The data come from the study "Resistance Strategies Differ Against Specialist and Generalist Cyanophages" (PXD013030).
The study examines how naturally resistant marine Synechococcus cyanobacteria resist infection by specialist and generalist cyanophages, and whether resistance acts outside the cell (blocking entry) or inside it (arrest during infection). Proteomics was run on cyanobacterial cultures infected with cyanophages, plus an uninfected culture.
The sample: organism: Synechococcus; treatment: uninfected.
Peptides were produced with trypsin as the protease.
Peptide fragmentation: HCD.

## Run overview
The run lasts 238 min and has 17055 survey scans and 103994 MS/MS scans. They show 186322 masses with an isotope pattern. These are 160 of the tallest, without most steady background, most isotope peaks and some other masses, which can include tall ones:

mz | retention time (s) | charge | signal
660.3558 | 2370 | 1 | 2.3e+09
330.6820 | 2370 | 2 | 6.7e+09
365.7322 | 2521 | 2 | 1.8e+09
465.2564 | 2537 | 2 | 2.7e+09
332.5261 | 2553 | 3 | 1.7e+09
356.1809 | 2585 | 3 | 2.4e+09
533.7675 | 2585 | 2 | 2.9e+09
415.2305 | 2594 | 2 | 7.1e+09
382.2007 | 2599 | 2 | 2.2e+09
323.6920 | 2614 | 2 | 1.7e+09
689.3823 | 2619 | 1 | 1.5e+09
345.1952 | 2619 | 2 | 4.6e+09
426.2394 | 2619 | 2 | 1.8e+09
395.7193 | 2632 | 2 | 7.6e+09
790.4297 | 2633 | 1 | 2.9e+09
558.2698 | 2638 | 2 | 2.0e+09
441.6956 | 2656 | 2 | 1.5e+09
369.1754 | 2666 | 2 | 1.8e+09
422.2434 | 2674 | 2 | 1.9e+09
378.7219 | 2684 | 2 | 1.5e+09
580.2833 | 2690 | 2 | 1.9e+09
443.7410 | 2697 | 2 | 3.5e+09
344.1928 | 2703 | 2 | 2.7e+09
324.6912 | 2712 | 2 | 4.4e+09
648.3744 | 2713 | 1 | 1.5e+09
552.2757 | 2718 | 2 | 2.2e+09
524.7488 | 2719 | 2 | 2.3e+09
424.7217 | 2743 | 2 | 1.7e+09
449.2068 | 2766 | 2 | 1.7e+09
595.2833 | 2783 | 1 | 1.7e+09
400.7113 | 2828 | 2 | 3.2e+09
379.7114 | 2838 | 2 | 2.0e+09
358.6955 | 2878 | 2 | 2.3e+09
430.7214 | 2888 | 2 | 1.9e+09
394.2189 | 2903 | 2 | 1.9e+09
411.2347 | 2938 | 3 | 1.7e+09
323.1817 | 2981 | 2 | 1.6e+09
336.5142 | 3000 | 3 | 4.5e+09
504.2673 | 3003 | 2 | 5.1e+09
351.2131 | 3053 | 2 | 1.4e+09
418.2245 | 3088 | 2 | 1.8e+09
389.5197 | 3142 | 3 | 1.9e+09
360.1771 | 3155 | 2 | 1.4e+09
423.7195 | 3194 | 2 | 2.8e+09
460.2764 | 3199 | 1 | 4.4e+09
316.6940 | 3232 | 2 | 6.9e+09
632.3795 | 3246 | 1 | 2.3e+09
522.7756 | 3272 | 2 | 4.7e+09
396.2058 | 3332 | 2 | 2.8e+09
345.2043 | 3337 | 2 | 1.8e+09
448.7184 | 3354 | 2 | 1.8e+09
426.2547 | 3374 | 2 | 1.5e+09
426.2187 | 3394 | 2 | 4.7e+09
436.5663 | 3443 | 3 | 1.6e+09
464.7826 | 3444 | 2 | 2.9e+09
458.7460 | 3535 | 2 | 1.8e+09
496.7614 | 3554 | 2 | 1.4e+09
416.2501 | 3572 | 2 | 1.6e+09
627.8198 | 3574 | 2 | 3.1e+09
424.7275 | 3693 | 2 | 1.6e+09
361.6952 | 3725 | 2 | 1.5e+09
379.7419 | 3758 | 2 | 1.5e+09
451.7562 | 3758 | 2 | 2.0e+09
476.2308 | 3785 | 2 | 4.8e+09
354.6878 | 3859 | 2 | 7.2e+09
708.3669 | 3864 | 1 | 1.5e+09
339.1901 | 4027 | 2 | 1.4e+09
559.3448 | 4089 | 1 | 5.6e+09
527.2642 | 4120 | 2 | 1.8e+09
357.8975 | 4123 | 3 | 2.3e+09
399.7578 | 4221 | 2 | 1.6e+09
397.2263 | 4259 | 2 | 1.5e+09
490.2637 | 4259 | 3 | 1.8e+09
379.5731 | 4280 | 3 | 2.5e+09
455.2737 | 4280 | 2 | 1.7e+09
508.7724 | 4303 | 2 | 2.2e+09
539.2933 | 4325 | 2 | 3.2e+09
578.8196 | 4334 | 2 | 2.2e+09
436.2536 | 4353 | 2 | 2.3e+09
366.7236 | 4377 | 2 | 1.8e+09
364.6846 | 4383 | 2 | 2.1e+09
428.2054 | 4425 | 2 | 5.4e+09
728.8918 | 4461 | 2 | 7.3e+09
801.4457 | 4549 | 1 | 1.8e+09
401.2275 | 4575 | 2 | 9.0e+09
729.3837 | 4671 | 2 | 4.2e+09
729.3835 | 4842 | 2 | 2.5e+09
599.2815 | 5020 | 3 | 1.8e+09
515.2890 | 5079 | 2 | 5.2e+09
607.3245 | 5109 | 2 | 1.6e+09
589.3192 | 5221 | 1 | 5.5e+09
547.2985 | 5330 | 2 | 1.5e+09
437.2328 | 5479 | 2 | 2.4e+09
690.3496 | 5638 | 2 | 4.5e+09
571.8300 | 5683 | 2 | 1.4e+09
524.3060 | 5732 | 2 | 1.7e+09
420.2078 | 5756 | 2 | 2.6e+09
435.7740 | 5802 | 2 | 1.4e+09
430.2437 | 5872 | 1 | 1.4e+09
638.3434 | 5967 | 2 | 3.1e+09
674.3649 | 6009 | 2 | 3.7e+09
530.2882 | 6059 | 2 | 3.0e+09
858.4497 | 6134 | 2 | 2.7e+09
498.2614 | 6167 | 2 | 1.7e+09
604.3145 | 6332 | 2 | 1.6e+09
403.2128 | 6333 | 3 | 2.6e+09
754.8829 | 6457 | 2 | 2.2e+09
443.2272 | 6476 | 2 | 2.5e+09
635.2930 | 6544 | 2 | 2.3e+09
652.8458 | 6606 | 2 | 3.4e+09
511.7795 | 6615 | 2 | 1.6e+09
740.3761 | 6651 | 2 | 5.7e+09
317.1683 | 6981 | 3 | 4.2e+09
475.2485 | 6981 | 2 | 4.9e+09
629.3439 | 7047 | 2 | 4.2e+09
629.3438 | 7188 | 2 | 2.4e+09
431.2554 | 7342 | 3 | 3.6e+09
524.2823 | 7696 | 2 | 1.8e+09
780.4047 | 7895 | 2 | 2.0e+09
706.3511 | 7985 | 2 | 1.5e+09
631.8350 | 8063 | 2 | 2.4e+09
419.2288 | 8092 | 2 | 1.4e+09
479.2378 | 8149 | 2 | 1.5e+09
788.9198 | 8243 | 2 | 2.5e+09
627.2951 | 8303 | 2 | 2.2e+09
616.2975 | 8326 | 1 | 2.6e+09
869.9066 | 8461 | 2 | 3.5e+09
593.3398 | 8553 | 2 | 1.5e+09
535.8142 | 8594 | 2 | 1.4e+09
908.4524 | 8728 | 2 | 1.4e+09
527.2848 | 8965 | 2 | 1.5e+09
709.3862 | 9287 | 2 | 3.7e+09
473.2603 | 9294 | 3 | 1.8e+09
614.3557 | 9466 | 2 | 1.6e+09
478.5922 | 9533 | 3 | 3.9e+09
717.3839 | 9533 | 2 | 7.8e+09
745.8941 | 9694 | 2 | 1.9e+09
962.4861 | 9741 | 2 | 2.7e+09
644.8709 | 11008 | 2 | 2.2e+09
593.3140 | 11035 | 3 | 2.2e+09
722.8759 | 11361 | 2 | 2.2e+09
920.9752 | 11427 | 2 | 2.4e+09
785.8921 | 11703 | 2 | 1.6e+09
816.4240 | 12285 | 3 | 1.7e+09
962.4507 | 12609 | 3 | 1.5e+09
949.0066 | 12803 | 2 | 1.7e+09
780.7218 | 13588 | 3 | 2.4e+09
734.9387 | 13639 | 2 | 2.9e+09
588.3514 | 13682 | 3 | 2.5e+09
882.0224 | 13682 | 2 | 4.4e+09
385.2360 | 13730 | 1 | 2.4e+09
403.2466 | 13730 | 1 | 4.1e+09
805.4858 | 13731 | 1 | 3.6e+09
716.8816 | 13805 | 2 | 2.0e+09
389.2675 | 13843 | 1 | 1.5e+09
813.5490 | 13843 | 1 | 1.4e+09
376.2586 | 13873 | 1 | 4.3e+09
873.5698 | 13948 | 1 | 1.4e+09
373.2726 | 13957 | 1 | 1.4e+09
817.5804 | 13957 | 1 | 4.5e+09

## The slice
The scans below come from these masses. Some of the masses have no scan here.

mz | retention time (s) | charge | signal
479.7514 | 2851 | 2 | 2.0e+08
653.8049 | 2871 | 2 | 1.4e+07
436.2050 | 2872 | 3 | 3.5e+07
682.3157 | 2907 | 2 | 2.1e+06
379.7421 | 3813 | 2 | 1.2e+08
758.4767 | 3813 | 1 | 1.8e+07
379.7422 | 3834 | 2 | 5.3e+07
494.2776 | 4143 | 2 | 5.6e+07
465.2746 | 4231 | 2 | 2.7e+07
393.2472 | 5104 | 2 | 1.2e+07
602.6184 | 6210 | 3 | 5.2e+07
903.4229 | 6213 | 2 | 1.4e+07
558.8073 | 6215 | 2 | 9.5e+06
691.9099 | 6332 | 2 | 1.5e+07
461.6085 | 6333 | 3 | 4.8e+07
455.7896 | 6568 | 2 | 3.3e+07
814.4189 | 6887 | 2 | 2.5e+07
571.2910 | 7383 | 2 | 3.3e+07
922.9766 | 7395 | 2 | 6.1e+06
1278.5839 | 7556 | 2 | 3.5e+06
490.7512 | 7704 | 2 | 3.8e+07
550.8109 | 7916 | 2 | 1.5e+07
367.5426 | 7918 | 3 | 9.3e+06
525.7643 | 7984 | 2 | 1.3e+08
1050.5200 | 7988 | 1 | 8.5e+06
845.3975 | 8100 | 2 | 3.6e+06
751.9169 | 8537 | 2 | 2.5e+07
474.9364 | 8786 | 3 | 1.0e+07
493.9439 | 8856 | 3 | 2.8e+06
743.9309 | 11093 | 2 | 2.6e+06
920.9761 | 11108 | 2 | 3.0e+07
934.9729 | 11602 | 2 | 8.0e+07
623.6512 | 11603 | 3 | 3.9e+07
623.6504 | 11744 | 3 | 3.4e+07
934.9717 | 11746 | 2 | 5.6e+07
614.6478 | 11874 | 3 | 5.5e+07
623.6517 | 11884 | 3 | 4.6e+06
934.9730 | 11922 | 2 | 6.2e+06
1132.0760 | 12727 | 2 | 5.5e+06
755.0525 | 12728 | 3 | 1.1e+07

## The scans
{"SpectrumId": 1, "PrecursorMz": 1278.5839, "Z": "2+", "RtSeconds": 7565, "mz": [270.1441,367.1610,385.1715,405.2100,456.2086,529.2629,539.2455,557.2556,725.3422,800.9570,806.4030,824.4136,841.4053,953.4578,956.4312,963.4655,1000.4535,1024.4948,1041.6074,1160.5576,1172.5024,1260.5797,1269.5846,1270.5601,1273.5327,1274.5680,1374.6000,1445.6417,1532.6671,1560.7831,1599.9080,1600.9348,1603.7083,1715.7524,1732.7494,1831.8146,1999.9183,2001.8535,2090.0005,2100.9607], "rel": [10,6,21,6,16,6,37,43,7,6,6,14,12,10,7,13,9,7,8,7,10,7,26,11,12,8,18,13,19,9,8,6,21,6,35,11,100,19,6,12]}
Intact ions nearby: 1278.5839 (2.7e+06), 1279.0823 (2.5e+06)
Explained peaks: y3 +TER (405.2100), y7 (841.4053), y8 +D (956.4312), y10 +SE (1172.5024), y12 +TT (1374.6000), y13 +A (1445.6417), y14 +S (1532.6671), y15 +A (1603.7083), y16 +E (1732.7494), y17 +V (1831.8146), y19 +PA (1999.9183), y19++ (1000.4535), y20 +T (2100.9607), b3 +PAT (270.1441), b4 +D (385.1715), b5 +A (456.2086), b6 +T (557.2556), b8 +PA (725.3422), b9 +V (824.4136), b10 +E (953.4578), b11 +A (1024.4948), b18 (1715.7524), b4-H2O (367.1610), b6-H2O (539.2455), b9-H2O (806.4030), a6 (529.2629), p-H2O++ (1269.5846)
Proposed sequence: PATDATPAVEASATTSEDTTSFTER (very high)

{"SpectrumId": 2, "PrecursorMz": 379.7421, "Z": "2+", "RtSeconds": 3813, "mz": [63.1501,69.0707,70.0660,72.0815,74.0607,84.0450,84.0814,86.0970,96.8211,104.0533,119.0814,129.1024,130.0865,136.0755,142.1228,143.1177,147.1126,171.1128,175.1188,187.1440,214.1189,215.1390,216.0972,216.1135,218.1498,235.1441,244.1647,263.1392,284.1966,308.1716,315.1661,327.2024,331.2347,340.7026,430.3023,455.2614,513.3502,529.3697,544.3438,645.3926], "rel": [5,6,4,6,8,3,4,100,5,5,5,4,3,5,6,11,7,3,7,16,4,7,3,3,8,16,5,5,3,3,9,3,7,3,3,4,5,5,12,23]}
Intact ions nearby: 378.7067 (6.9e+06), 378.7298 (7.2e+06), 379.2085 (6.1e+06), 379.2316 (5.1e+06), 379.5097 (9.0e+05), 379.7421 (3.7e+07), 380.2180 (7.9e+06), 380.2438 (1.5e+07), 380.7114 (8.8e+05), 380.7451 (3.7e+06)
Explained peaks: y1 +K (147.1126), y2 +A (218.1498), y3 +L (331.2347), y4 +V (430.3023), y5 +N (544.3438), y6 +T (645.3926), b2 +IT (215.1390), y1-H2O (129.1024), y1-NH3 (130.0865), a2 (187.1440), internal NV (214.1189), internal TN (216.0972), internal VLA (284.1966), internal TNV (315.1661), internal NVL (327.2024), imm(V) (72.0815), imm(T) (74.0607), imm(K-NH3) (84.0814), imm(L/I) (86.0970)
Proposed sequence: ITNVLAK (very high)

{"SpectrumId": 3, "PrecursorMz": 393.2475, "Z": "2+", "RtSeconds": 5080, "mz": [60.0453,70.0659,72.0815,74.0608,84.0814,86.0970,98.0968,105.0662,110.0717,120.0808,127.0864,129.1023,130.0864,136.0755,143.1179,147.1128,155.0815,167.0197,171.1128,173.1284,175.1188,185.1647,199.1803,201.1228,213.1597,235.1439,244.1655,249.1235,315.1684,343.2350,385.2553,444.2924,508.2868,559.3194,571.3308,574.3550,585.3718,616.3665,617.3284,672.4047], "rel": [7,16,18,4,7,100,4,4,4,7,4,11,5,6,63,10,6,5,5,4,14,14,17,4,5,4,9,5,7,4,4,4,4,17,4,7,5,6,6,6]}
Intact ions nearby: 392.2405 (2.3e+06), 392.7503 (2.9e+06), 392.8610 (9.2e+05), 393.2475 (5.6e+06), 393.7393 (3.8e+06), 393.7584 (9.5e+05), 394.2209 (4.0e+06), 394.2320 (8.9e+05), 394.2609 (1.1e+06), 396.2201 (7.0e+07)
Explained peaks: y1 +R (175.1188), y4 +VVA (444.2924), y5 +D (559.3194), y6 +I (672.4047), a2 (199.1803), internal VA-CO (143.1179), internal VA (171.1128), imm(V) (72.0815), imm(L/I) (86.0970)
Proposed sequence: LIDVVAR (moderate) / LLVGDLR (very low)

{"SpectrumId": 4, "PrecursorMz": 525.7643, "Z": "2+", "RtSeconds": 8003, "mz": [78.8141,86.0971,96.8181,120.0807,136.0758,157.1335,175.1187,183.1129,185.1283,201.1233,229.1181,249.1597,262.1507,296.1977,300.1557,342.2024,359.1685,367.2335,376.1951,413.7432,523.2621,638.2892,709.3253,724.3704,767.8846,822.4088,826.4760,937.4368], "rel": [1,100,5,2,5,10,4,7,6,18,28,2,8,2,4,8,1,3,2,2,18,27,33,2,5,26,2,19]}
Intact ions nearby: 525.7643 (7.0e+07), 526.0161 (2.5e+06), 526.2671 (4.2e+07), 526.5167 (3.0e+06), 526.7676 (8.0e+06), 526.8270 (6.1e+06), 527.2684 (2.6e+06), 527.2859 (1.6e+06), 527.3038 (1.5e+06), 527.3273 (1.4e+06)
Explained peaks: y1 +R (175.1187), y2 +S (262.1507), y3 +N (376.1951), y4 +F (523.2621), y5 +D (638.2892), y6 +A (709.3253), y7 +L (822.4088), y8 +D (937.4368), b2 +ID (229.1181), b3 +L (342.2024), y3-NH3 (359.1685), a2 (201.1233), internal LA-CO (157.1335), internal LA (185.1283), internal DLA (300.1557), imm(L/I) (86.0971), imm(F) (120.0807)
Proposed sequence: IDLADFNSR (very high)

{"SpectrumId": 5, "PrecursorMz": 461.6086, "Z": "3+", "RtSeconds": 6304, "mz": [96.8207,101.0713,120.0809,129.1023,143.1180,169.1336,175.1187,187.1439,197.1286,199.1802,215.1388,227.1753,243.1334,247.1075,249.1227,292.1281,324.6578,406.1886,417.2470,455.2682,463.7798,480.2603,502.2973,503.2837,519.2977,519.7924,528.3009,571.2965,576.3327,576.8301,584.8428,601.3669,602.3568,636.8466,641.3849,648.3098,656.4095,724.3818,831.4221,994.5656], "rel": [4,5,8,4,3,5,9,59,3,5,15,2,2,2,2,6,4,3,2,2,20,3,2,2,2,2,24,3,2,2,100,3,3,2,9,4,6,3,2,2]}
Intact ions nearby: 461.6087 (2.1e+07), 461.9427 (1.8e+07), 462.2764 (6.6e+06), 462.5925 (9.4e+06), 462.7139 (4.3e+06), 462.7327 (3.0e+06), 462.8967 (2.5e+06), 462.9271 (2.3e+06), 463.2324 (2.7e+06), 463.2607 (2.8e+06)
Explained peaks: y1 +R (175.1187), y6 (656.4095), y8++ +NR (463.7798), y9++ +E (528.3009), y10++ +L (584.8428), y11++ +L (641.3849), b2 +TL (215.1388), y8-NH3++ (455.2682), y9-H2O++ (519.2977), y9-NH3++ (519.7924), y10-NH3++ (576.3327), b2-H2O (197.1286), a2 (187.1439), internal LL-CO (199.1802), internal LL (227.1753), internal LE (243.1334), y10-NH3++ iso1 (576.8301)
Proposed sequence: TLLENRPVTALR (very high)

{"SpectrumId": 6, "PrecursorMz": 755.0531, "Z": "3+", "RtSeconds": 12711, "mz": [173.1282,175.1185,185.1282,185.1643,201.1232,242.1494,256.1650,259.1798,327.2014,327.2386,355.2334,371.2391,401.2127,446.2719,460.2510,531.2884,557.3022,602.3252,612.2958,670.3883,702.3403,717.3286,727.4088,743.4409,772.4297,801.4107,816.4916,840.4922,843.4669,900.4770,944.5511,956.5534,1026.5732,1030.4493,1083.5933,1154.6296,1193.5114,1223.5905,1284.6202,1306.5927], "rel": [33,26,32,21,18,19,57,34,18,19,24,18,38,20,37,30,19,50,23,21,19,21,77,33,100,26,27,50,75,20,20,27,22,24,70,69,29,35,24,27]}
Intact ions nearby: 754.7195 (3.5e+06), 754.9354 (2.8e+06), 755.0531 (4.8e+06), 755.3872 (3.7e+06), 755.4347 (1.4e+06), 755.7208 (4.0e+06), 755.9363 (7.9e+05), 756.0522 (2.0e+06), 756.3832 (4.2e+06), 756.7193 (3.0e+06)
Explained peaks: y1 +R (175.1185), y4 +PTS (460.2510), y7 +GLI (743.4409), b2 +SL (201.1232), a2 (173.1282)
Proposed sequence: SLSSPEADLVFDSTAGLIPTSR (low)
Looks chimeric with: ALAVAGWLGGLEPVR [z=2] - b2 (185.1282), b3 (256.1650), b4 (355.2334), y3 (371.2391), y6 (670.3883), y7 (727.4088), y8 (840.4922), y9 (1026.5732), y10 (1083.5933), y11 (1154.6296)

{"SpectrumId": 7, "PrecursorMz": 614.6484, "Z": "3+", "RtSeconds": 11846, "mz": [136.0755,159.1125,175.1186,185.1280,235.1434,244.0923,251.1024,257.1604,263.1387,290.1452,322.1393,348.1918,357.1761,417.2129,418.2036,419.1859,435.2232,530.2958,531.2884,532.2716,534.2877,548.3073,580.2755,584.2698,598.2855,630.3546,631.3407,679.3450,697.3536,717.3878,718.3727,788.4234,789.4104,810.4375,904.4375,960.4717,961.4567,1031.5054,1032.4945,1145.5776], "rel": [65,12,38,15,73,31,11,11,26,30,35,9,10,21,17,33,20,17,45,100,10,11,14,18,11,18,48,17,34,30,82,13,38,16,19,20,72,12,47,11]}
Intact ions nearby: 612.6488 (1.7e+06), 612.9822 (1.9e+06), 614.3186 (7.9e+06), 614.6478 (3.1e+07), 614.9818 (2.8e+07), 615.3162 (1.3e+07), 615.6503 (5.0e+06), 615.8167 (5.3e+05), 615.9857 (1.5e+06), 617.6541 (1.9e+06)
Explained peaks: y1 +R (175.1186), y2 +D (290.1452), y3 +Q(deam) (419.1859), y4 +L (532.2716), y5 +V (631.3407), y6 +S (718.3727), y7 +A (789.4104), y8 +D (904.4375), y9 +G (961.4567), y10 +A (1032.4945), y11 +L (1145.5776), b2 +YV (263.1387), b5 +SYA (584.2698), b6 +L (697.3536), b7 +L (810.4375), b6-H2O (679.3450), a2 (235.1434), internal AL (185.1280), internal AGD (244.0923), internal SY (251.1024), internal SYA (322.1393), internal YAL (348.1918), internal LAGD (357.1761), internal SYAL (435.2232), imm(Y) (136.0755)
Proposed sequence: YVSYALLAGDASVLQ(deam)DR (high)

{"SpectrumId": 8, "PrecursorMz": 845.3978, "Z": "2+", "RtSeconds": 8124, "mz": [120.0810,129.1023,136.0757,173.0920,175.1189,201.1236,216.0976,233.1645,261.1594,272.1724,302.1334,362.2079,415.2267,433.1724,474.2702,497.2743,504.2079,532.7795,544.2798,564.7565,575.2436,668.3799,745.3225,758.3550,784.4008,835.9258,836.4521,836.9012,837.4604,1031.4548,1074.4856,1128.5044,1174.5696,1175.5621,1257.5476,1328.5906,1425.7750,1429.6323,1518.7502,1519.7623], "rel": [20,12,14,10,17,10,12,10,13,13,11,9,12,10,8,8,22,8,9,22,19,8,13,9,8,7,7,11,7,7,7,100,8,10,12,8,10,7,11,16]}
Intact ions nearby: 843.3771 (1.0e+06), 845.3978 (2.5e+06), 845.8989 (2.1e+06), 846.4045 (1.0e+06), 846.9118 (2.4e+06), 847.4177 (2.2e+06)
Explained peaks: y1 +R (175.1189), y2 +P (272.1724), y6 (758.3550), y9 +GSE (1031.4548), y10 +P (1128.5044), y10++ (564.7565), y11 +E (1257.5476), y12 +A (1328.5906), y13 +T (1429.6323), b2 +LF (261.1594), b3 +T (362.2079), b5-H2O (544.2798), a2 (233.1645), internal TA (173.0920), internal TAE (302.1334), imm(F) (120.0810)
Proposed sequence: LFTAEPGSEWGNEPR (very high)

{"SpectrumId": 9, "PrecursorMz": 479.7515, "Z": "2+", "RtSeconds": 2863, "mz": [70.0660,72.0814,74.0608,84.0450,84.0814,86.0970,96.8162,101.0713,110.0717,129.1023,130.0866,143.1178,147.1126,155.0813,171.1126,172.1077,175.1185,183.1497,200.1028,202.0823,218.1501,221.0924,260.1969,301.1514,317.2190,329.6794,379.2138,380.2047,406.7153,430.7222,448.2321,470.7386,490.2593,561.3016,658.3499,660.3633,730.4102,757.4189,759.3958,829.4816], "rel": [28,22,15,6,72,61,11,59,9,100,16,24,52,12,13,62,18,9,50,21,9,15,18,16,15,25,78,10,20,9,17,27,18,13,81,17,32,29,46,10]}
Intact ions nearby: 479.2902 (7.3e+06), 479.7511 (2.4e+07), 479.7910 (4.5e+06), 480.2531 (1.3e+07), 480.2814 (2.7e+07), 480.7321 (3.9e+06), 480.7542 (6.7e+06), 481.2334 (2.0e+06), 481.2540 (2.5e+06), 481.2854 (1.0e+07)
Explained peaks: y1 +R (175.1185), y4 +EVS (490.2593), y5 +A (561.3016), y6 +P (658.3499), y6++ (329.6794), y7 +T (759.3958), y7++ (380.2047), b2 +(cam)-AA (200.1028), b3 +T (301.1514), y8-H2O++ (406.7153), a1 (101.0713), a2 (172.1077), p-H2O++ (470.7386), imm(P) (70.0660), imm(V) (72.0814), imm(T) (74.0608), imm(E-H2O) (84.0450)
Proposed sequence: (cam)-AATPAEVSR (moderate)

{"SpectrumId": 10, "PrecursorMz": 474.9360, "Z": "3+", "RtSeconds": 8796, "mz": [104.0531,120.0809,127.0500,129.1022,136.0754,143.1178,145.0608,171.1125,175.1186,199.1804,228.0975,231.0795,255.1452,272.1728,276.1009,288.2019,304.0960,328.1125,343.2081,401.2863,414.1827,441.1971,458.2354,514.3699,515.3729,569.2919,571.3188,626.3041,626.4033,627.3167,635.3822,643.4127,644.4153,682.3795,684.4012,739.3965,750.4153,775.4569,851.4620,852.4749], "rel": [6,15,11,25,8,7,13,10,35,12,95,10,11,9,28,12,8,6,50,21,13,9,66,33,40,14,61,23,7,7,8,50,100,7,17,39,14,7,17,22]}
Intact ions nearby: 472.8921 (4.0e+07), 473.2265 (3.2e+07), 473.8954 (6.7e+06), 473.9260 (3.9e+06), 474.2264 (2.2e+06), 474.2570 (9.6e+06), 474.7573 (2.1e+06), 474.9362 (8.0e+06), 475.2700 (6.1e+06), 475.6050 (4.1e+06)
Explained peaks: y1 +R (175.1186), y2 +P (272.1728), y3 +A (343.2081), y4 +D (458.2354), y5 +L (571.3188), y6 +L (684.4012), b2 +GI (171.1125), b7 (739.3965), b8 +L (852.4749), y2-NH3 (255.1452), a2 (143.1178), internal PDD (328.1125), internal PDDI (441.1971)
Proposed sequence: GIKPDDILLDAPR (very high)

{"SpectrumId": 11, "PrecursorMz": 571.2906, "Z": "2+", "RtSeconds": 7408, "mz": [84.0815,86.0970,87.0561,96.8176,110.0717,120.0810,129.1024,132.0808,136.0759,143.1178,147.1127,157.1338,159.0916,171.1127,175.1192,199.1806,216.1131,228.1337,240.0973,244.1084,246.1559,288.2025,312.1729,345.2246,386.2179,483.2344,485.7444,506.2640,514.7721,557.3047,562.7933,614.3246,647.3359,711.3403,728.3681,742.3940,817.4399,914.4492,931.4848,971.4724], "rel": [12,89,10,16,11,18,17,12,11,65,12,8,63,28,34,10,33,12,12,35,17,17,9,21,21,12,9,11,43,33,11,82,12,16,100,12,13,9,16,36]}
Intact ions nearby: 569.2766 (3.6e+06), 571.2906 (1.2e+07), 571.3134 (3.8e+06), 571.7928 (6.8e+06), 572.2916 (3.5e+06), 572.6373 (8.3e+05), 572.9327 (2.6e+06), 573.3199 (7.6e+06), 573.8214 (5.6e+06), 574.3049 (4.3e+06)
Explained peaks: y1 +R (175.1192), y2 +A (246.1559), y3 +V (345.2246), y5 +PD (557.3047), y6 +G (614.3246), y7 +N (728.3681), y8 +W (914.4492), y9 +G (971.4724), b2 +GL (171.1127), b3 +G (228.1337), y7-NH3 (711.3403), a2 (143.1178), internal GW-CO (216.1131), internal GW (244.1084), imm(L/I) (86.0970), imm(N) (87.0561), imm(W) (159.0916)
Proposed sequence: GLGWNGPDVAR (very high)

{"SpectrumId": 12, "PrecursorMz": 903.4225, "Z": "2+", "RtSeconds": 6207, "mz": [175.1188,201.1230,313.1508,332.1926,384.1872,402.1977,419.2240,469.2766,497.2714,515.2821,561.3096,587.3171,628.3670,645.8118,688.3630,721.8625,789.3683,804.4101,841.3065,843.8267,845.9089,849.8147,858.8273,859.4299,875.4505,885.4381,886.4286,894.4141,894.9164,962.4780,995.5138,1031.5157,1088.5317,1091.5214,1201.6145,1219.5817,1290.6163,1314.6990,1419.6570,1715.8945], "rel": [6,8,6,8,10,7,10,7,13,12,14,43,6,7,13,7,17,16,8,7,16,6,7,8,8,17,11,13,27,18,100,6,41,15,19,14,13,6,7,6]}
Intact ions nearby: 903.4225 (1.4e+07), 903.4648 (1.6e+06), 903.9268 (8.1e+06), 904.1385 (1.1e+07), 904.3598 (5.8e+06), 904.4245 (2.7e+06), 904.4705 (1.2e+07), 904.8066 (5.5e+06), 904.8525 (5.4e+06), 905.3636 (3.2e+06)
Explained peaks: y5 (561.3096), y7 +GW (804.4101), y8 +A (875.4505), y9 +S (962.4780), y10 +E (1091.5214), y11 +Q (1219.5817), y12 +A (1290.6163), y12++ (645.8118), y13 +E (1419.6570), y15++ +GT (789.3683), y16++ +L (845.9089), a2 (201.1230), p-H2O++ (894.4141), p-NH3++ (894.9164)
Proposed sequence: DLGTEAQESAGWGSNRK (very high)

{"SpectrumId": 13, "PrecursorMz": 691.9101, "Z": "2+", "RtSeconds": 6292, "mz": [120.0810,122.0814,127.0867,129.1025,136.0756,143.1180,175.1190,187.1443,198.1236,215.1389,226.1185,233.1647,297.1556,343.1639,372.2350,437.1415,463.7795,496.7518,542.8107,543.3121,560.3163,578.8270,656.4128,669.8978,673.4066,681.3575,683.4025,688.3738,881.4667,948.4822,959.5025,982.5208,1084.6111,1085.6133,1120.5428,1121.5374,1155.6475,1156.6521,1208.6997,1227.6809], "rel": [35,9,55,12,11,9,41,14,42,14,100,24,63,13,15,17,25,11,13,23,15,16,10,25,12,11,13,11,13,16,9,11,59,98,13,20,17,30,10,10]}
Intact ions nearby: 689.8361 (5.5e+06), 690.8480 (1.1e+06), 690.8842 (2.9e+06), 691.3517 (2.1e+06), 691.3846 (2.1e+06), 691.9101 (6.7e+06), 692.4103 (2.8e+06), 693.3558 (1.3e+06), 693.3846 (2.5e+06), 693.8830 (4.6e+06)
The same neutral mass as scan 5, in a different charge state and at about the same time. Shared peaks include scan 5's b2, y1, y6 and y8++.
Explained peaks: y1 +R (175.1190), y6 (656.4128), y8++ +NR (463.7795), b2 +TL (215.1389), b11 (1208.6997), a2 (187.1443), p-NH3++ (683.4025)
Proposed sequence: TLLENRPVTALR (high)

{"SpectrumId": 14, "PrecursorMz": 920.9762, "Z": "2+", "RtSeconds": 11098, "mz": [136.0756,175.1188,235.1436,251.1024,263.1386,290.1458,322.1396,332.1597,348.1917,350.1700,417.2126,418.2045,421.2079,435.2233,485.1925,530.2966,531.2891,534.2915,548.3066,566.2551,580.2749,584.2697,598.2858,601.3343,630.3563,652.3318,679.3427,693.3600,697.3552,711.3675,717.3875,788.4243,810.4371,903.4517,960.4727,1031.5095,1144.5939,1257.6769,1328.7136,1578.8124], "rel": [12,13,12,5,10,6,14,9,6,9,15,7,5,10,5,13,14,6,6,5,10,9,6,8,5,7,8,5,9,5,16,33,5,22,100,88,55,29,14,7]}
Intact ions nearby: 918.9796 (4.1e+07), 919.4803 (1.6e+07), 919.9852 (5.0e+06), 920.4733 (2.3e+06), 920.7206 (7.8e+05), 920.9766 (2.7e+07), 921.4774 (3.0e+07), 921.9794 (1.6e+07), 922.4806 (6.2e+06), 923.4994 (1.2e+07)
Compared with scan 7, this peptide measures about 0.99 Da lighter. Recurring here: that scan's b2, b5, b6, b7, y1 and y2. Moved by the same mass: scan 7's y3 to 418.2045, y4 to 531.2891, y5 to 630.3563, y6 to 717.3875, y7 to 788.4243.
Explained peaks: y1 +R (175.1188), y2 +D (290.1458), y3 +Q (418.2045), y4 +L (531.2891), y5 +V (630.3563), y6 +S (717.3875), y7 +A (788.4243), y8 +D (903.4517), y9 +G (960.4727), y10 +A (1031.5095), y11 +L (1144.5939), y12 +L (1257.6769), y13 +A (1328.7136), y15 +SY (1578.8124), b2 +YV (263.1386), b3 +S (350.1700), b5 +YA (584.2697), b6 +L (697.3552), b7 +L (810.4371), b3-H2O (332.1597), b5-H2O (566.2551), b6-H2O (679.3427), a2 (235.1436), internal SY (251.1024), internal SYA (322.1396), internal YAL (348.1917), internal VSYA (421.2079), internal SYAL (435.2233), imm(Y) (136.0756)
Proposed sequence: YVSYALLAGDASVLQDR (very high)

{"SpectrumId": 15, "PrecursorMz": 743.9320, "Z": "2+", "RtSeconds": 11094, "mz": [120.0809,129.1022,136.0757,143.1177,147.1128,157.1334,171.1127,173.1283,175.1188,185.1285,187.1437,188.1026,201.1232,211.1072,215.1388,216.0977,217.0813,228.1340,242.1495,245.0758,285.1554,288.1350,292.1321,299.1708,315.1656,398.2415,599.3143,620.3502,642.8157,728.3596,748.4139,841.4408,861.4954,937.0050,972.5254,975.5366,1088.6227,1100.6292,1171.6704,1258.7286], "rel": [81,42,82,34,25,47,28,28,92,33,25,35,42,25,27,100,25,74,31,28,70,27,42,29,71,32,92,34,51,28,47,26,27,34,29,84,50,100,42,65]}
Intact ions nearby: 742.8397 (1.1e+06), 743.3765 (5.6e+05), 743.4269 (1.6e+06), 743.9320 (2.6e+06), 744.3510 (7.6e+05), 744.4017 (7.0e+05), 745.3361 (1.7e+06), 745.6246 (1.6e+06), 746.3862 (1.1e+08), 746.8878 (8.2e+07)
Explained peaks: y1 +R (175.1188), y5 (620.3502), y6 +Q (748.4139), y7 +L (861.4954), y8 +N (975.5366), y9 +I (1088.6227), y11 +GL (1258.7286), b2 +VQ (228.1340), b3 +G (285.1554), b4 +L (398.2415), b2-NH3 (211.1072), internal QGL (299.1708), imm(F) (120.0809)
Proposed sequence: VQGLINLQFAVQR as its M+1 isotope (very high)

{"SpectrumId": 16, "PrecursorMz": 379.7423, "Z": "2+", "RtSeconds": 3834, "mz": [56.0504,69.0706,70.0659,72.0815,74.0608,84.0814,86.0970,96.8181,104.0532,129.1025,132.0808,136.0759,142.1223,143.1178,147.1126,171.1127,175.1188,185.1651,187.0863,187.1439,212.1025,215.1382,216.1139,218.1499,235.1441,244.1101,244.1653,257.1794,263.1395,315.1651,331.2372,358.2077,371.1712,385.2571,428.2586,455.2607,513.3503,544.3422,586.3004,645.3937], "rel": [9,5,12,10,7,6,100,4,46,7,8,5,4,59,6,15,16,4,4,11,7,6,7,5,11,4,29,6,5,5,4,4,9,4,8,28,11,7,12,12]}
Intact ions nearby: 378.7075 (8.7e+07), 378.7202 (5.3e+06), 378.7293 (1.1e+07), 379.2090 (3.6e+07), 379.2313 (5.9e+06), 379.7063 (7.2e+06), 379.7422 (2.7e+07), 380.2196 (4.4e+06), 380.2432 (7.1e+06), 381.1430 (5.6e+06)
Same precursor as scan 2 and at about the same time. The peaks in common include scan 2's b2, y1, y2, y3, y5 and y6.
Explained peaks: y1 +K (147.1126), y2 +A (218.1499), y3 +L (331.2372), y5 +NV (544.3422), y6 +T (645.3937), b2 +IT (215.1382), b4 +NV (428.2586), y1-H2O (129.1025), a2 (187.1439), internal TNV (315.1651), imm(V) (72.0815), imm(T) (74.0608), imm(K-NH3) (84.0814), imm(L/I) (86.0970)
Proposed sequence: ITNVLAK (low)

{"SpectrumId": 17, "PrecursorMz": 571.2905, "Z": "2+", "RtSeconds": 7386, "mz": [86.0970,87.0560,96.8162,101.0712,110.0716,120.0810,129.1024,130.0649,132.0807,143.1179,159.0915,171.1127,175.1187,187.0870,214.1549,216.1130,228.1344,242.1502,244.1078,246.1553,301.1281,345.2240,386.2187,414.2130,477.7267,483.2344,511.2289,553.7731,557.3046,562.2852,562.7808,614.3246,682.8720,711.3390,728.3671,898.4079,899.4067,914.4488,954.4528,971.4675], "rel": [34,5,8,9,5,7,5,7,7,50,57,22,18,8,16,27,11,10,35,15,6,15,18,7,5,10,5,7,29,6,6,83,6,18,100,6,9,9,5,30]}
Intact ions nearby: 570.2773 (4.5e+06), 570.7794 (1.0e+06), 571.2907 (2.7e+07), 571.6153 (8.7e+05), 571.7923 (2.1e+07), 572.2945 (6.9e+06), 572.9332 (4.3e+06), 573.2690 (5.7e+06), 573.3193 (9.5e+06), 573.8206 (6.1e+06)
Same precursor as scan 11 and at about the same time. Shared peaks include that scan's y1, y2, y3, y5, y6, y7, y8 and y9.
Explained peaks: y1 +R (175.1187), y2 +A (246.1553), y3 +V (345.2240), y5 +PD (557.3046), y6 +G (614.3246), y7 +N (728.3671), y8 +W (914.4488), y9 +G (971.4675), b2 +GL (171.1127), b3 +G (228.1344), b4 +W (414.2130), y7-NH3 (711.3390), y9-NH3++ (477.7267), b5-NH3 (511.2289), a2 (143.1179), a4 (386.2187), p-H2O++ (562.2852), p-NH3++ (562.7808), internal GW-CO (216.1130), internal GW (244.1078), internal WN (301.1281), imm(L/I) (86.0970), imm(N) (87.0560), imm(W) (159.0915)
Proposed sequence: GLGWNGPDVAR (very high)

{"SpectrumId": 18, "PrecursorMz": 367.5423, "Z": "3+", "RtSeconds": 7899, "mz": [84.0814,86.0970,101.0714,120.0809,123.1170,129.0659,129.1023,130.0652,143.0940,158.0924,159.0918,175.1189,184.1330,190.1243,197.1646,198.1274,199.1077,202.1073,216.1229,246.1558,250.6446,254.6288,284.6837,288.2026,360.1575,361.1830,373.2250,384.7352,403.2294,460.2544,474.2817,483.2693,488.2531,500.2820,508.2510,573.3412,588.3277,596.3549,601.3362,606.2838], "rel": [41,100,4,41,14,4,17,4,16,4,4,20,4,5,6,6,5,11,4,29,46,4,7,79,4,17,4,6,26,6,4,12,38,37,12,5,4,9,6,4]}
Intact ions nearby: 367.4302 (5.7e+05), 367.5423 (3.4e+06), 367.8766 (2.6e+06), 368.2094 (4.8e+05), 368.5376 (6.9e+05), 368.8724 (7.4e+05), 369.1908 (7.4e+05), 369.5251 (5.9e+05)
Explained peaks: y1 +R (175.1189), y2 +L (288.2026), y3 +D (403.2294), y4 +P (500.2820), y4++ (250.6446), b3 +KIM (373.2250), b4 +D (488.2531), b5 +L (601.3362), y1-NH3 (158.0924), a5 (573.3412), internal IMD (360.1575), imm(K-NH3) (84.0814), imm(L/I) (86.0970)
Proposed sequence: KIMDLPDLR (very high)
Looks chimeric with: KPAWLFDAR [z=3] - y2 (246.1558), y3 (361.1830), b4 (483.2693), y4 (508.2510), b5 (596.3549)

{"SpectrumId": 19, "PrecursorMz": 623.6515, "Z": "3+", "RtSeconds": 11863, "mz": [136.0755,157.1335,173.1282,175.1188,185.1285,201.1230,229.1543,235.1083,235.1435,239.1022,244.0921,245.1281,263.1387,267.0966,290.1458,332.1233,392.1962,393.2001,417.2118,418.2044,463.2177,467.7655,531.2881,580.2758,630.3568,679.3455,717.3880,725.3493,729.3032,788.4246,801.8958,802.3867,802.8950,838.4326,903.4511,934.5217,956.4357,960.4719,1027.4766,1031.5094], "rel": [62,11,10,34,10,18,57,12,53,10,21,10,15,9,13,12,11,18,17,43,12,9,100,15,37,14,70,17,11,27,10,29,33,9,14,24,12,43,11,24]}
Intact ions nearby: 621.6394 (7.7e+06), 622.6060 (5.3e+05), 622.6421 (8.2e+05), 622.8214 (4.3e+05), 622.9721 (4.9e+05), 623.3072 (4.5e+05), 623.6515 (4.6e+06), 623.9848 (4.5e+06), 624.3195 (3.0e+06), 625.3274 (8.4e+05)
Against scan 14, this peptide measures about 27.99 Da heavier. The peaks in common include scan 14's y3, y4, y5, y6, y7, y8, y9 and y10. Moved by the same mass: scan 14's b6 to 725.3493, b7 to 838.4326.
Explained peaks: y1 +R (175.1188), y2 +D (290.1458), y3 +Q (418.2044), y4 +L (531.2881), y5 +V (630.3568), y6 +S (717.3880), y7 +A (788.4246), y8 +D (903.4511), y9 +G (960.4719), y10 +A (1031.5094), b2 +YV (263.1387), b6 (725.3493), b7 +L (838.4326), b2-H2O (245.1281), a2 (235.1435), internal AL-CO (157.1335), internal AL (185.1285), internal YA (235.1083), internal QD (244.0921), internal S(fo)YAL (463.2177), imm(Y) (136.0755)
Proposed sequence: YVS(fo)YALLAGDASVLQDR (high)

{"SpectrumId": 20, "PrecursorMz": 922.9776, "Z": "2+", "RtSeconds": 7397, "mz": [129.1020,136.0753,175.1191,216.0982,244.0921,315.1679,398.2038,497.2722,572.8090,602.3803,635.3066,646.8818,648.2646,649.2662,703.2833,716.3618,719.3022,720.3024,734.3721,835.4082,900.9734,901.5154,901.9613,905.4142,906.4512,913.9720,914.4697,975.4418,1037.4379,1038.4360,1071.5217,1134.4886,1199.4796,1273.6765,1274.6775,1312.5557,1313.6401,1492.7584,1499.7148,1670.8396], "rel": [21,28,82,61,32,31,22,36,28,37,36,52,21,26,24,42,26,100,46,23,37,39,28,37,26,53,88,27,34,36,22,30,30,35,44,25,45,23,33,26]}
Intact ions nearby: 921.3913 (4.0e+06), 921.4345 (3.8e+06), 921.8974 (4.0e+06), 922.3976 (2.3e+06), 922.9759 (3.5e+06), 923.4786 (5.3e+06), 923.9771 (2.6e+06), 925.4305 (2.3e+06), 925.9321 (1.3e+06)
Explained peaks: y1 +R (175.1191), y5 (602.3803), y8 +GIE (901.5154), y10++ +NE (572.8090), b2 +SQ (216.0982), b3 +V (315.1679), b16 (1670.8396), y12-NH3 (1313.6401), b4-H2O (398.2038), b5-H2O (497.2722), p-H2O++ (913.9720), p-NH3++ (914.4697)
Proposed sequence: SQVTVGENEGIESALRR (high)

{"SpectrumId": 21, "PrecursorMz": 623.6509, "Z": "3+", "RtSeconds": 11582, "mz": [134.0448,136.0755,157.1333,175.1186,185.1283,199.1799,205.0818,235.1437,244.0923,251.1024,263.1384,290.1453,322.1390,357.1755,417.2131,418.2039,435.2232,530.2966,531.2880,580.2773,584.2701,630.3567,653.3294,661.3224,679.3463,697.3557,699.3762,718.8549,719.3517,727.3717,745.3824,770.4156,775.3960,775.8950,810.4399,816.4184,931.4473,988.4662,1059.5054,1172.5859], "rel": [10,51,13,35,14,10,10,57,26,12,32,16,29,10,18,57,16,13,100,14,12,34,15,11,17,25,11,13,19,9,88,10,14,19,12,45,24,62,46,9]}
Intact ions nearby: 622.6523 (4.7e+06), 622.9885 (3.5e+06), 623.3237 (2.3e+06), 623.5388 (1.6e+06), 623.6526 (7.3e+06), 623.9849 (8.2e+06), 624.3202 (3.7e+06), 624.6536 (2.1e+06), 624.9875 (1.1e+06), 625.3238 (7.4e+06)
The same precursor as scan 19, but 5 min earlier. A modification may sit on another residue here, which would move the fragments between the two sites. Recurring here: scan 19's b2, y1, y2, y3, y4 and y5.
Explained peaks: y1 +R (175.1186), y2 +D (290.1453), y3 +Q (418.2039), y4 +L (531.2880), y5 +V (630.3567), y6 +S(fo) (745.3824), y7 +A (816.4184), y8 +D (931.4473), y9 +G (988.4662), y10 +A (1059.5054), y11 +L (1172.5859), b2 +YV (263.1384), b5 +SYA (584.2701), b6 +L (697.3557), b7 +L (810.4399), y6-H2O (727.3717), b6-H2O (679.3463), a2 (235.1437), internal AL-CO (157.1333), internal AL (185.1283), internal QD (244.0923), internal SY (251.1024), internal SYA (322.1390), internal LQD (357.1755), internal SYAL (435.2232), imm(Y) (136.0755)
Proposed sequence: YVSYALLAGDAS(fo)VLQDR (high)

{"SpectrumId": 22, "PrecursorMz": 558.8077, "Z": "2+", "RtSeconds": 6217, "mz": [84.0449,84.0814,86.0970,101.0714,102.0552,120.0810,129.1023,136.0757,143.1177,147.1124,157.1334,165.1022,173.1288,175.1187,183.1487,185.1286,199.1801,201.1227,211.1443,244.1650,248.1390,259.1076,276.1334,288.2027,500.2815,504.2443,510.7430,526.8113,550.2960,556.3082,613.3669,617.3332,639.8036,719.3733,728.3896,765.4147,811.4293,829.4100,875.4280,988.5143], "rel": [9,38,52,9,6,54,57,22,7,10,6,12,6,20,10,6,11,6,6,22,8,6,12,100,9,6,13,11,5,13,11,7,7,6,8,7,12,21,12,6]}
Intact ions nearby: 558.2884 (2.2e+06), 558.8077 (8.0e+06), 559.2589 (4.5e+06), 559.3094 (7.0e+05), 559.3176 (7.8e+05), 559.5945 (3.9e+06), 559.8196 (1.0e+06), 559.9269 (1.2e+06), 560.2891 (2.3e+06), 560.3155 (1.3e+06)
Against scan 18, this peptide measures about 16.00 Da heavier. Shared peaks include scan 18's y1, y2 and y4. Shifted by that mass: that scan's b4 to 504.2443, b5 to 617.3332.
Explained peaks: y1 +R (175.1187), y2 +L (288.2027), y4 +PD (500.2815), y5 +L (613.3669), y6 +D (728.3896), y7 +M(ox) (875.4280), y8 +I (988.5143), b4 (504.2443), b5 +L (617.3332), b7 +PD (829.4100), y7-CH4SO (811.4293), b7-CH4SO (765.4147), p-CH4SO++ (526.8113), p-NH3++ (550.2960), imm(K-NH3) (84.0814), imm(L/I) (86.0970)
Proposed sequence: KIM(ox)DLPDLR (very high)

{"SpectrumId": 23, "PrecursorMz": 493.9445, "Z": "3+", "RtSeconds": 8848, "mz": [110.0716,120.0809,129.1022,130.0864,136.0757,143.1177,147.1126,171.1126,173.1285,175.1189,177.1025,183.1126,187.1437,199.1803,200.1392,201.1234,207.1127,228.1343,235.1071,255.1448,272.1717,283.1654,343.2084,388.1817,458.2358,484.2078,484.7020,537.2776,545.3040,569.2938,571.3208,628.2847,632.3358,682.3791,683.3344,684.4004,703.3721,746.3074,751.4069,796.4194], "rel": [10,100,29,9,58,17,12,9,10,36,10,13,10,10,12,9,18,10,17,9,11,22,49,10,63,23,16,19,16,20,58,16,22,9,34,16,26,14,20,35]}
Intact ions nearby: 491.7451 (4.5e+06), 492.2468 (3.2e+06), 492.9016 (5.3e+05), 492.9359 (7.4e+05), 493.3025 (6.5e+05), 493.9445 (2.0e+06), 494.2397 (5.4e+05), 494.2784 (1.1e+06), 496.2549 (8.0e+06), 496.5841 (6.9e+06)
Explained peaks: y1 +R (175.1189), y2 +P (272.1717), y3 +A (343.2084), y4 +D (458.2358), y5 +L (571.3208), y6 +L (684.4004), b2 +(cam)-GI (228.1343), b6 (683.3344), b7 +I (796.4194), y2-NH3 (255.1448), a2 (200.1392)
Proposed sequence: (cam)-GIKPDDILLDAPR (low) / GIK(cam)PDDILLDAPR (very low) / GIKPDD(cam)ILLDAPR (very low) / GIKPD(cam)DILLDAPR (very low)

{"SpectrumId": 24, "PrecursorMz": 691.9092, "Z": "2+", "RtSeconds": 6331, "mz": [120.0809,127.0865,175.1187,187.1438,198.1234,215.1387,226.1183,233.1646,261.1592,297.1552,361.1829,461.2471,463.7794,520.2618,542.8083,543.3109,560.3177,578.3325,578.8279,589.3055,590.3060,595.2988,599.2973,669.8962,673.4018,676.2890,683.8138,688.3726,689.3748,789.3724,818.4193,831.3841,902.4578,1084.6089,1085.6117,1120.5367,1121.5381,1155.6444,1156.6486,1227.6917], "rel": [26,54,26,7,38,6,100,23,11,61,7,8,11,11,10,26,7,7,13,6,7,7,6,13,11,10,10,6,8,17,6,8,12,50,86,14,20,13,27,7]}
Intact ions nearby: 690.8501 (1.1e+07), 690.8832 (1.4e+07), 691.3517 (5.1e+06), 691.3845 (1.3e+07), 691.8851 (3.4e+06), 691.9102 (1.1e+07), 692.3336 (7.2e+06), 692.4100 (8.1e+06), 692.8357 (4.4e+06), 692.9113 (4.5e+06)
The same neutral mass as scan 5, at another charge and at about the same time. Shared peaks include scan 5's b2, y1 and y8++.
Explained peaks: y1 +R (175.1187), y8++ (463.7794), b2 +TL (215.1387), a2 (187.1438)
Proposed sequence: TLLENRPVTALR (high)
Looks chimeric with: WGTHLIEADADR [z=2] - y3 (361.1829), b5 (595.2988), y6 (676.2890), y7 (789.3724), y8 (902.4578)

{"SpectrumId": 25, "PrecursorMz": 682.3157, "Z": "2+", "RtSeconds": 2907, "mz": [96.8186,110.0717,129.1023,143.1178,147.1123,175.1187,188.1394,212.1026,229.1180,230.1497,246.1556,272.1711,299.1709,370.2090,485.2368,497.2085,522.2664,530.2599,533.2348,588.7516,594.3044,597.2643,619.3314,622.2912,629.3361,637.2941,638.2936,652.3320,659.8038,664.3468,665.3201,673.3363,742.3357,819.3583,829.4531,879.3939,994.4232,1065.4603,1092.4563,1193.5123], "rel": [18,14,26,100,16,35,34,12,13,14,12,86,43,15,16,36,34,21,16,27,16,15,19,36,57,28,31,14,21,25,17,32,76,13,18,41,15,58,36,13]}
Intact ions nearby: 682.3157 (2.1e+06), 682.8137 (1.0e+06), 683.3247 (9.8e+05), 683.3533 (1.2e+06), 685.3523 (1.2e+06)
Explained peaks: y1 +R (175.1187), y2 +P (272.1711), y4 +EE (530.2599), y6 +PD (742.3357), y7 +H (879.3939), y8 +D (994.4232), y9 +A (1065.4603), y9++ (533.2348), y10 +Q (1193.5123), y10++ (597.2643), b2 +(cam)-IQ (299.1709), b3 +A (370.2090), b4 +D (485.2368), b5 +H (622.2912), b9 (1092.4563), y10-NH3++ (588.7516), a1 (143.1178), imm(H) (110.0717)
Proposed sequence: (cam)-IQADHPDEEPR (high)

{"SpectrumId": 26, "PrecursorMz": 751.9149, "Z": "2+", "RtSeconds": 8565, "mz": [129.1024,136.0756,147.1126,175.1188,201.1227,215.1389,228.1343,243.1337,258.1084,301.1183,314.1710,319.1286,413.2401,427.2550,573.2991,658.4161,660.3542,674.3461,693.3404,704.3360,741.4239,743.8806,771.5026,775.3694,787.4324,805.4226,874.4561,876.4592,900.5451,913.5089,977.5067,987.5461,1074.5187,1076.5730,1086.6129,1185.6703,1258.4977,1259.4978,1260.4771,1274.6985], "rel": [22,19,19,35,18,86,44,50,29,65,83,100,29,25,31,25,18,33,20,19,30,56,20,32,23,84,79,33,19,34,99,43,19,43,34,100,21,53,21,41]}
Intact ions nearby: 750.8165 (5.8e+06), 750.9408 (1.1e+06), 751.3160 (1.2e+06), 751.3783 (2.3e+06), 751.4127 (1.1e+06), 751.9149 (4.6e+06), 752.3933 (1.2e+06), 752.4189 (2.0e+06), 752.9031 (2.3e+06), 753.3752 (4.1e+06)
Explained peaks: y1 +R (175.1188), y7 (805.4226), y8 +A (876.4592), y9 +T (977.5067), y10 +V (1076.5730), b2 +LE (243.1337), b3 +A (314.1710), b4 +L (427.2550), y7-CH4SO (741.4239), y9-CH4SO (913.5089), a2 (215.1389), internal EALV (413.2401)
Proposed sequence: LEALVTAPVSM(ox)SLR (very high)

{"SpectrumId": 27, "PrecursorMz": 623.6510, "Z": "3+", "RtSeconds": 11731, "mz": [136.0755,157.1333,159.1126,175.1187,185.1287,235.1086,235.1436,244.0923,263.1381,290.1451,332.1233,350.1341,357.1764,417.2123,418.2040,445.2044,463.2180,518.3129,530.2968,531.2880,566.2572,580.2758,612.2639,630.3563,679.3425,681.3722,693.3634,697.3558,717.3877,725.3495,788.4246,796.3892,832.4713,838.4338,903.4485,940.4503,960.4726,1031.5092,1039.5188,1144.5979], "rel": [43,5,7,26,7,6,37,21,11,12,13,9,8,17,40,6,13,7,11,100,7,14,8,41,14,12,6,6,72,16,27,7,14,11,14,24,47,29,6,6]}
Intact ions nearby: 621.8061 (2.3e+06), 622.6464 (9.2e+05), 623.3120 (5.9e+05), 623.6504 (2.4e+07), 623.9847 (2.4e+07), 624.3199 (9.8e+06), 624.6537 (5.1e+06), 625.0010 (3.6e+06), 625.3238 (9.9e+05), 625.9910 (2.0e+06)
The same precursor as scan 21, but 2 min later. A modification may sit on another residue here, which would move the fragments between the two sites. Recurring here: that scan's b2, y1, y2, y3, y4 and y5.
Explained peaks: y1 +R (175.1187), y2 +D (290.1451), y3 +Q (418.2040), y4 +L (531.2880), y5 +V (630.3563), y6 +S (717.3877), y7 +A (788.4246), y8 +D (903.4485), y9 +G (960.4726), y10 +A (1031.5092), y11 +L (1144.5979), b2 +YV (263.1381), b5 +S(fo)YA (612.2639), b6 +L (725.3495), b7 +L (838.4338), a2 (235.1436), a6 (697.3558), internal AL-CO (157.1333), internal AL (185.1287), internal YA (235.1086), internal QD (244.0923), internal S(fo)YA-H2O (332.1233), internal S(fo)YA (350.1341), internal LQD (357.1764), internal S(fo)YAL (463.2180), imm(Y) (136.0755)
Proposed sequence: YVS(fo)YALLAGDASVLQDR (high)

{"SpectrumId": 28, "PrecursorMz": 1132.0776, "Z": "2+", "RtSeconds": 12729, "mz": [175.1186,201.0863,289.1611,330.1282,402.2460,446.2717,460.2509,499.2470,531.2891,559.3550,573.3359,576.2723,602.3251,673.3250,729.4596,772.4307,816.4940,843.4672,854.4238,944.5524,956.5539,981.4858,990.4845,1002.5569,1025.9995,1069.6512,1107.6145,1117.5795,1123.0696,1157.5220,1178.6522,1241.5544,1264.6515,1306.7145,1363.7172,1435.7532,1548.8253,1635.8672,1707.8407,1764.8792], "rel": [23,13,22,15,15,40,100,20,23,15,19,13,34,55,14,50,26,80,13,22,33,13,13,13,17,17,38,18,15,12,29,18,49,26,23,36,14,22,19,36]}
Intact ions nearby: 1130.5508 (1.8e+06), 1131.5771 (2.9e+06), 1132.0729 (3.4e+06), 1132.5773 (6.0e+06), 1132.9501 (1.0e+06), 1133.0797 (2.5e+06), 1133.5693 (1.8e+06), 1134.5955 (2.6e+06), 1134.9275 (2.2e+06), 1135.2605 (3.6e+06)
Explained peaks: y1 +R (175.1186), y4 +PTS (460.2509), y5 +I (573.3359), y10 (1002.5569), y11 +D (1117.5795), y12 +F (1264.6515), y13 +V (1363.7172), b10-H2O (981.4858), p-H2O++ (1123.0696)
Proposed sequence: SLSSPEADLVFDSTAGLIPTSR (high)
Looks chimeric with: AEEVAESLEQAYQSGLIGTIR [z=2] - b2 (201.0863), b3 (330.1282), y4 (446.2717), y5 (559.3550), y7 (729.4596), y8 (816.4940), y9 (944.5524), y10 (1107.6145), y11 (1178.6522), y12 (1306.7145), y13 (1435.7532), y15 (1635.8672)

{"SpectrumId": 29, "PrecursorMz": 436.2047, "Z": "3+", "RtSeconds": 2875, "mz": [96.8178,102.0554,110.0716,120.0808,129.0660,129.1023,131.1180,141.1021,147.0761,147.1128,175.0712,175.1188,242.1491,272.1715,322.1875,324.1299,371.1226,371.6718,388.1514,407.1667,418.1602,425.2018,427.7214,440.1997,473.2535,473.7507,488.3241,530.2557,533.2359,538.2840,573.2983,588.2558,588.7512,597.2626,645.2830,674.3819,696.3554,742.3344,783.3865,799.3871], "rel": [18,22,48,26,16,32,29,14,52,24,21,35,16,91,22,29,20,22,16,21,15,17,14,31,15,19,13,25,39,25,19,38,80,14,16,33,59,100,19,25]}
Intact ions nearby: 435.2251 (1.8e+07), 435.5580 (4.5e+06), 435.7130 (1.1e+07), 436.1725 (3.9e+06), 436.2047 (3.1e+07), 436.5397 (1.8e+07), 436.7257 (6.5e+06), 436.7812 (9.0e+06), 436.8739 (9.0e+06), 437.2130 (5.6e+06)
Compared with scan 25, this peptide measures about 57.02 Da lighter. The peaks in common include that scan's y1, y2, y4, y6, y9++ and y10++. Shifted by that mass: scan 25's b2 to 242.1491.
Explained peaks: y1 +R (175.1188), y2 +P (272.1715), y4 +EE (530.2557), y5 +D (645.2830), y6 +P (742.3344), y6++ (371.6718), y7++ +H (440.1997), y9++ +AD (533.2359), y10++ +Q (597.2626), b2 +IQ (242.1491), y10-H2O++ (588.2558), y10-NH3++ (588.7512), internal ADH (324.1299), imm(E) (102.0554), imm(H) (110.0716)
Proposed sequence: IQADHPDEEPR (very high)

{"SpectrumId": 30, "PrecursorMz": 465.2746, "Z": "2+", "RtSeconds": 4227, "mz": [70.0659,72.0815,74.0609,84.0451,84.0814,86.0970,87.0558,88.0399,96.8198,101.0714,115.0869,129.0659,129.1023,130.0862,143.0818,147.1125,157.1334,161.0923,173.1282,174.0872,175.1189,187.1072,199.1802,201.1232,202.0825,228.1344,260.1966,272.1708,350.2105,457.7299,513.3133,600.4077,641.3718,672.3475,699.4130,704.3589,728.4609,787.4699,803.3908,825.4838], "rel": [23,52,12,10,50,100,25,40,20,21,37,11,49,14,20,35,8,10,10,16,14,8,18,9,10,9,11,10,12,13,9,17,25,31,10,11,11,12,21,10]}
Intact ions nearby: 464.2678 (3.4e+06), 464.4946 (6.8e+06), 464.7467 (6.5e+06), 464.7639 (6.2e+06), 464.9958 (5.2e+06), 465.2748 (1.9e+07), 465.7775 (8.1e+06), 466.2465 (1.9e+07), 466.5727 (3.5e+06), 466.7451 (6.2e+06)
Explained peaks: y1 +K (147.1125), y2 +I (260.1966), y5 +VQL (600.4077), y6 +Q (728.4609), b2 +NS (202.0825), y1-H2O (129.1023), y1-NH3 (130.0862), a1 (87.0558), a2 (174.0872), imm(V) (72.0815), imm(Q-NH3) (84.0451), imm(K-NH3) (84.0814), imm(L/I) (86.0970), imm(Q) (101.0714)
Proposed sequence: NSQVQLIK (very high)

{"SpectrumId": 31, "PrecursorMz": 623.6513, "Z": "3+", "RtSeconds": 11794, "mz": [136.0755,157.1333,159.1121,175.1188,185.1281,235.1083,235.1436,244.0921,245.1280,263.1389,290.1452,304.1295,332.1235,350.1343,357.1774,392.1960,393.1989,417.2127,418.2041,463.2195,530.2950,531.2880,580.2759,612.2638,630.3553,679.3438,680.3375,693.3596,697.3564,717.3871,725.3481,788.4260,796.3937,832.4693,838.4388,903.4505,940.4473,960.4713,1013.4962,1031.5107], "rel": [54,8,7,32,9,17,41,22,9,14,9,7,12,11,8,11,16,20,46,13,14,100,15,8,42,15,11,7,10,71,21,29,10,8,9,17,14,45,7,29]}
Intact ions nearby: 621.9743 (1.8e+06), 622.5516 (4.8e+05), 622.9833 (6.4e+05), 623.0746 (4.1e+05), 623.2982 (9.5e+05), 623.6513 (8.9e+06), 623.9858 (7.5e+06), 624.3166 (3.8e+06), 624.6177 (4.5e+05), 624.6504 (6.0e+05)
Same precursor as scan 19. Shared peaks include scan 19's y3, y4, y5, y6, y7, y8, y9 and y10.
Explained peaks: y1 +R (175.1188), y2 +D (290.1452), y3 +Q (418.2041), y4 +L (531.2880), y5 +V (630.3553), y6 +S (717.3871), y7 +A (788.4260), y8 +D (903.4505), y9 +G (960.4713), y10 +A (1031.5107), b2 +YV (263.1389), b5 +S(fo)YA (612.2638), b6 +L (725.3481), b7 +L (838.4388), y10-H2O (1013.4962), b2-H2O (245.1280), a2 (235.1436), a6 (697.3564), internal AL-CO (157.1333), internal AL (185.1281), internal YA (235.1083), internal QD (244.0921), internal S(fo)YA-H2O (332.1235), internal S(fo)YA (350.1343), internal LQD (357.1774), internal S(fo)YAL (463.2195), imm(Y) (136.0755)
Proposed sequence: YVS(fo)YALLAGDASVLQDR (high)

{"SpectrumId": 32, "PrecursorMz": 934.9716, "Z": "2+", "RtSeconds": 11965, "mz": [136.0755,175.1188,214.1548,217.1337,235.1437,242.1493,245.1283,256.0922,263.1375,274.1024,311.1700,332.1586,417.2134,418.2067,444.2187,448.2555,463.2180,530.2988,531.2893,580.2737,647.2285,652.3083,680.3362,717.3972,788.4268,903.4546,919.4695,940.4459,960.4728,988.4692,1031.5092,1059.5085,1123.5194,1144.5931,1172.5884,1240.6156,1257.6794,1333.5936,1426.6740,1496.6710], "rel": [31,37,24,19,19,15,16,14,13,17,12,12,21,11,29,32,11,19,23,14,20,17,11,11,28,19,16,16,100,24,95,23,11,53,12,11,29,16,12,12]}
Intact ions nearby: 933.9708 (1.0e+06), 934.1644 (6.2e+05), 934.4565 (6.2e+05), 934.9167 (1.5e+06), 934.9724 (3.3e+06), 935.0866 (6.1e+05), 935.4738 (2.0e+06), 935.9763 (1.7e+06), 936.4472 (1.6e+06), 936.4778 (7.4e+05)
Explained peaks: y1 +R (175.1188), y3 +QD (418.2067), y4 +L (531.2893), y6 +SV (717.3972), y7 +A (788.4268), y8 +D (903.4546), y9 +G (960.4728), y10 +A (1031.5092), y11 +L (1144.5931), y12 +L (1257.6794), b2 +YV (263.1375), b2-H2O (245.1283), a2 (235.1437), internal LQ-CO (214.1548), internal LQ (242.1493), internal DAS-H2O (256.0922), internal DAS (274.1024), internal S(fo)YAL (463.2180), imm(Y) (136.0755)
Proposed sequence: YVS(fo)YALLAGDASVLQDR (low)

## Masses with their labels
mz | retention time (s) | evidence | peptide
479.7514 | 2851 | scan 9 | (cam)-AATPAEVSR (uncertain)
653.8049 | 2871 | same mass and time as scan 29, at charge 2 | IQADHPDEEPR
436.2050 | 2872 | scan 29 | IQADHPDEEPR
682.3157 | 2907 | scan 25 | (cam)-IQADHPDEEPR
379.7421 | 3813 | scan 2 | ITNVLAK
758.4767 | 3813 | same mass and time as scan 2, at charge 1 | ITNVLAK
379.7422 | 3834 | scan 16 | ITNVLAK (uncertain)
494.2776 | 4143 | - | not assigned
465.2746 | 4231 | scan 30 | NSQVQLIK
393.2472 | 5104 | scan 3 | LIDVVAR (uncertain)
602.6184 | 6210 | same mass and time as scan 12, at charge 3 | DLGTEAQESAGWGSNRK
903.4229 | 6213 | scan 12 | DLGTEAQESAGWGSNRK
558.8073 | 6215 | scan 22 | KIM(ox)DLPDLR
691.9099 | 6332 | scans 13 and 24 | TLLENRPVTALR
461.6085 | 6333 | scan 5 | TLLENRPVTALR
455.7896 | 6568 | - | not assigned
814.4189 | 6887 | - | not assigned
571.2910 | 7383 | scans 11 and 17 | GLGWNGPDVAR
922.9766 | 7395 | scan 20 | SQVTVGENEGIESALRR
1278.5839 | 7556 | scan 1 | PATDATPAVEASATTSEDTTSFTER
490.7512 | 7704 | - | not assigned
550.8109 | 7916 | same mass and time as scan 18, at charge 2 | KIMDLPDLR
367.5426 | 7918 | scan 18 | KIMDLPDLR
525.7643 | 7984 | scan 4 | IDLADFNSR
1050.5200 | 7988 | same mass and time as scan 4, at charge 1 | IDLADFNSR
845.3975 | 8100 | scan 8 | LFTAEPGSEWGNEPR
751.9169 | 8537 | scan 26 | LEALVTAPVSM(ox)SLR
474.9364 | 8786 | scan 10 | GIKPDDILLDAPR
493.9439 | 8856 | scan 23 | (cam)-GIKPDDILLDAPR (only a guess)
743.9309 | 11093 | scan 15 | VQGLINLQFAVQR as its M+1 isotope
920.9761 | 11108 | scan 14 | YVSYALLAGDASVLQDR
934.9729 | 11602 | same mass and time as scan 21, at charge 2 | YVSYALLAGDAS(fo)VLQDR
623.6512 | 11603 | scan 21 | YVSYALLAGDAS(fo)VLQDR
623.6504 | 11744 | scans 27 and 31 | YVS(fo)YALLAGDASVLQDR
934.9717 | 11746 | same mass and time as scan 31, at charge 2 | YVS(fo)YALLAGDASVLQDR
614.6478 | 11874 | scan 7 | YVSYALLAGDASVLQ(deam)DR
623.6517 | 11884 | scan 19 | YVS(fo)YALLAGDASVLQDR
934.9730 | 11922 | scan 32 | YVS(fo)YALLAGDASVLQDR (only a guess)
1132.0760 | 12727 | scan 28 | SLSSPEADLVFDSTAGLIPTSR
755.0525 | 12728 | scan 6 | SLSSPEADLVFDSTAGLIPTSR (uncertain)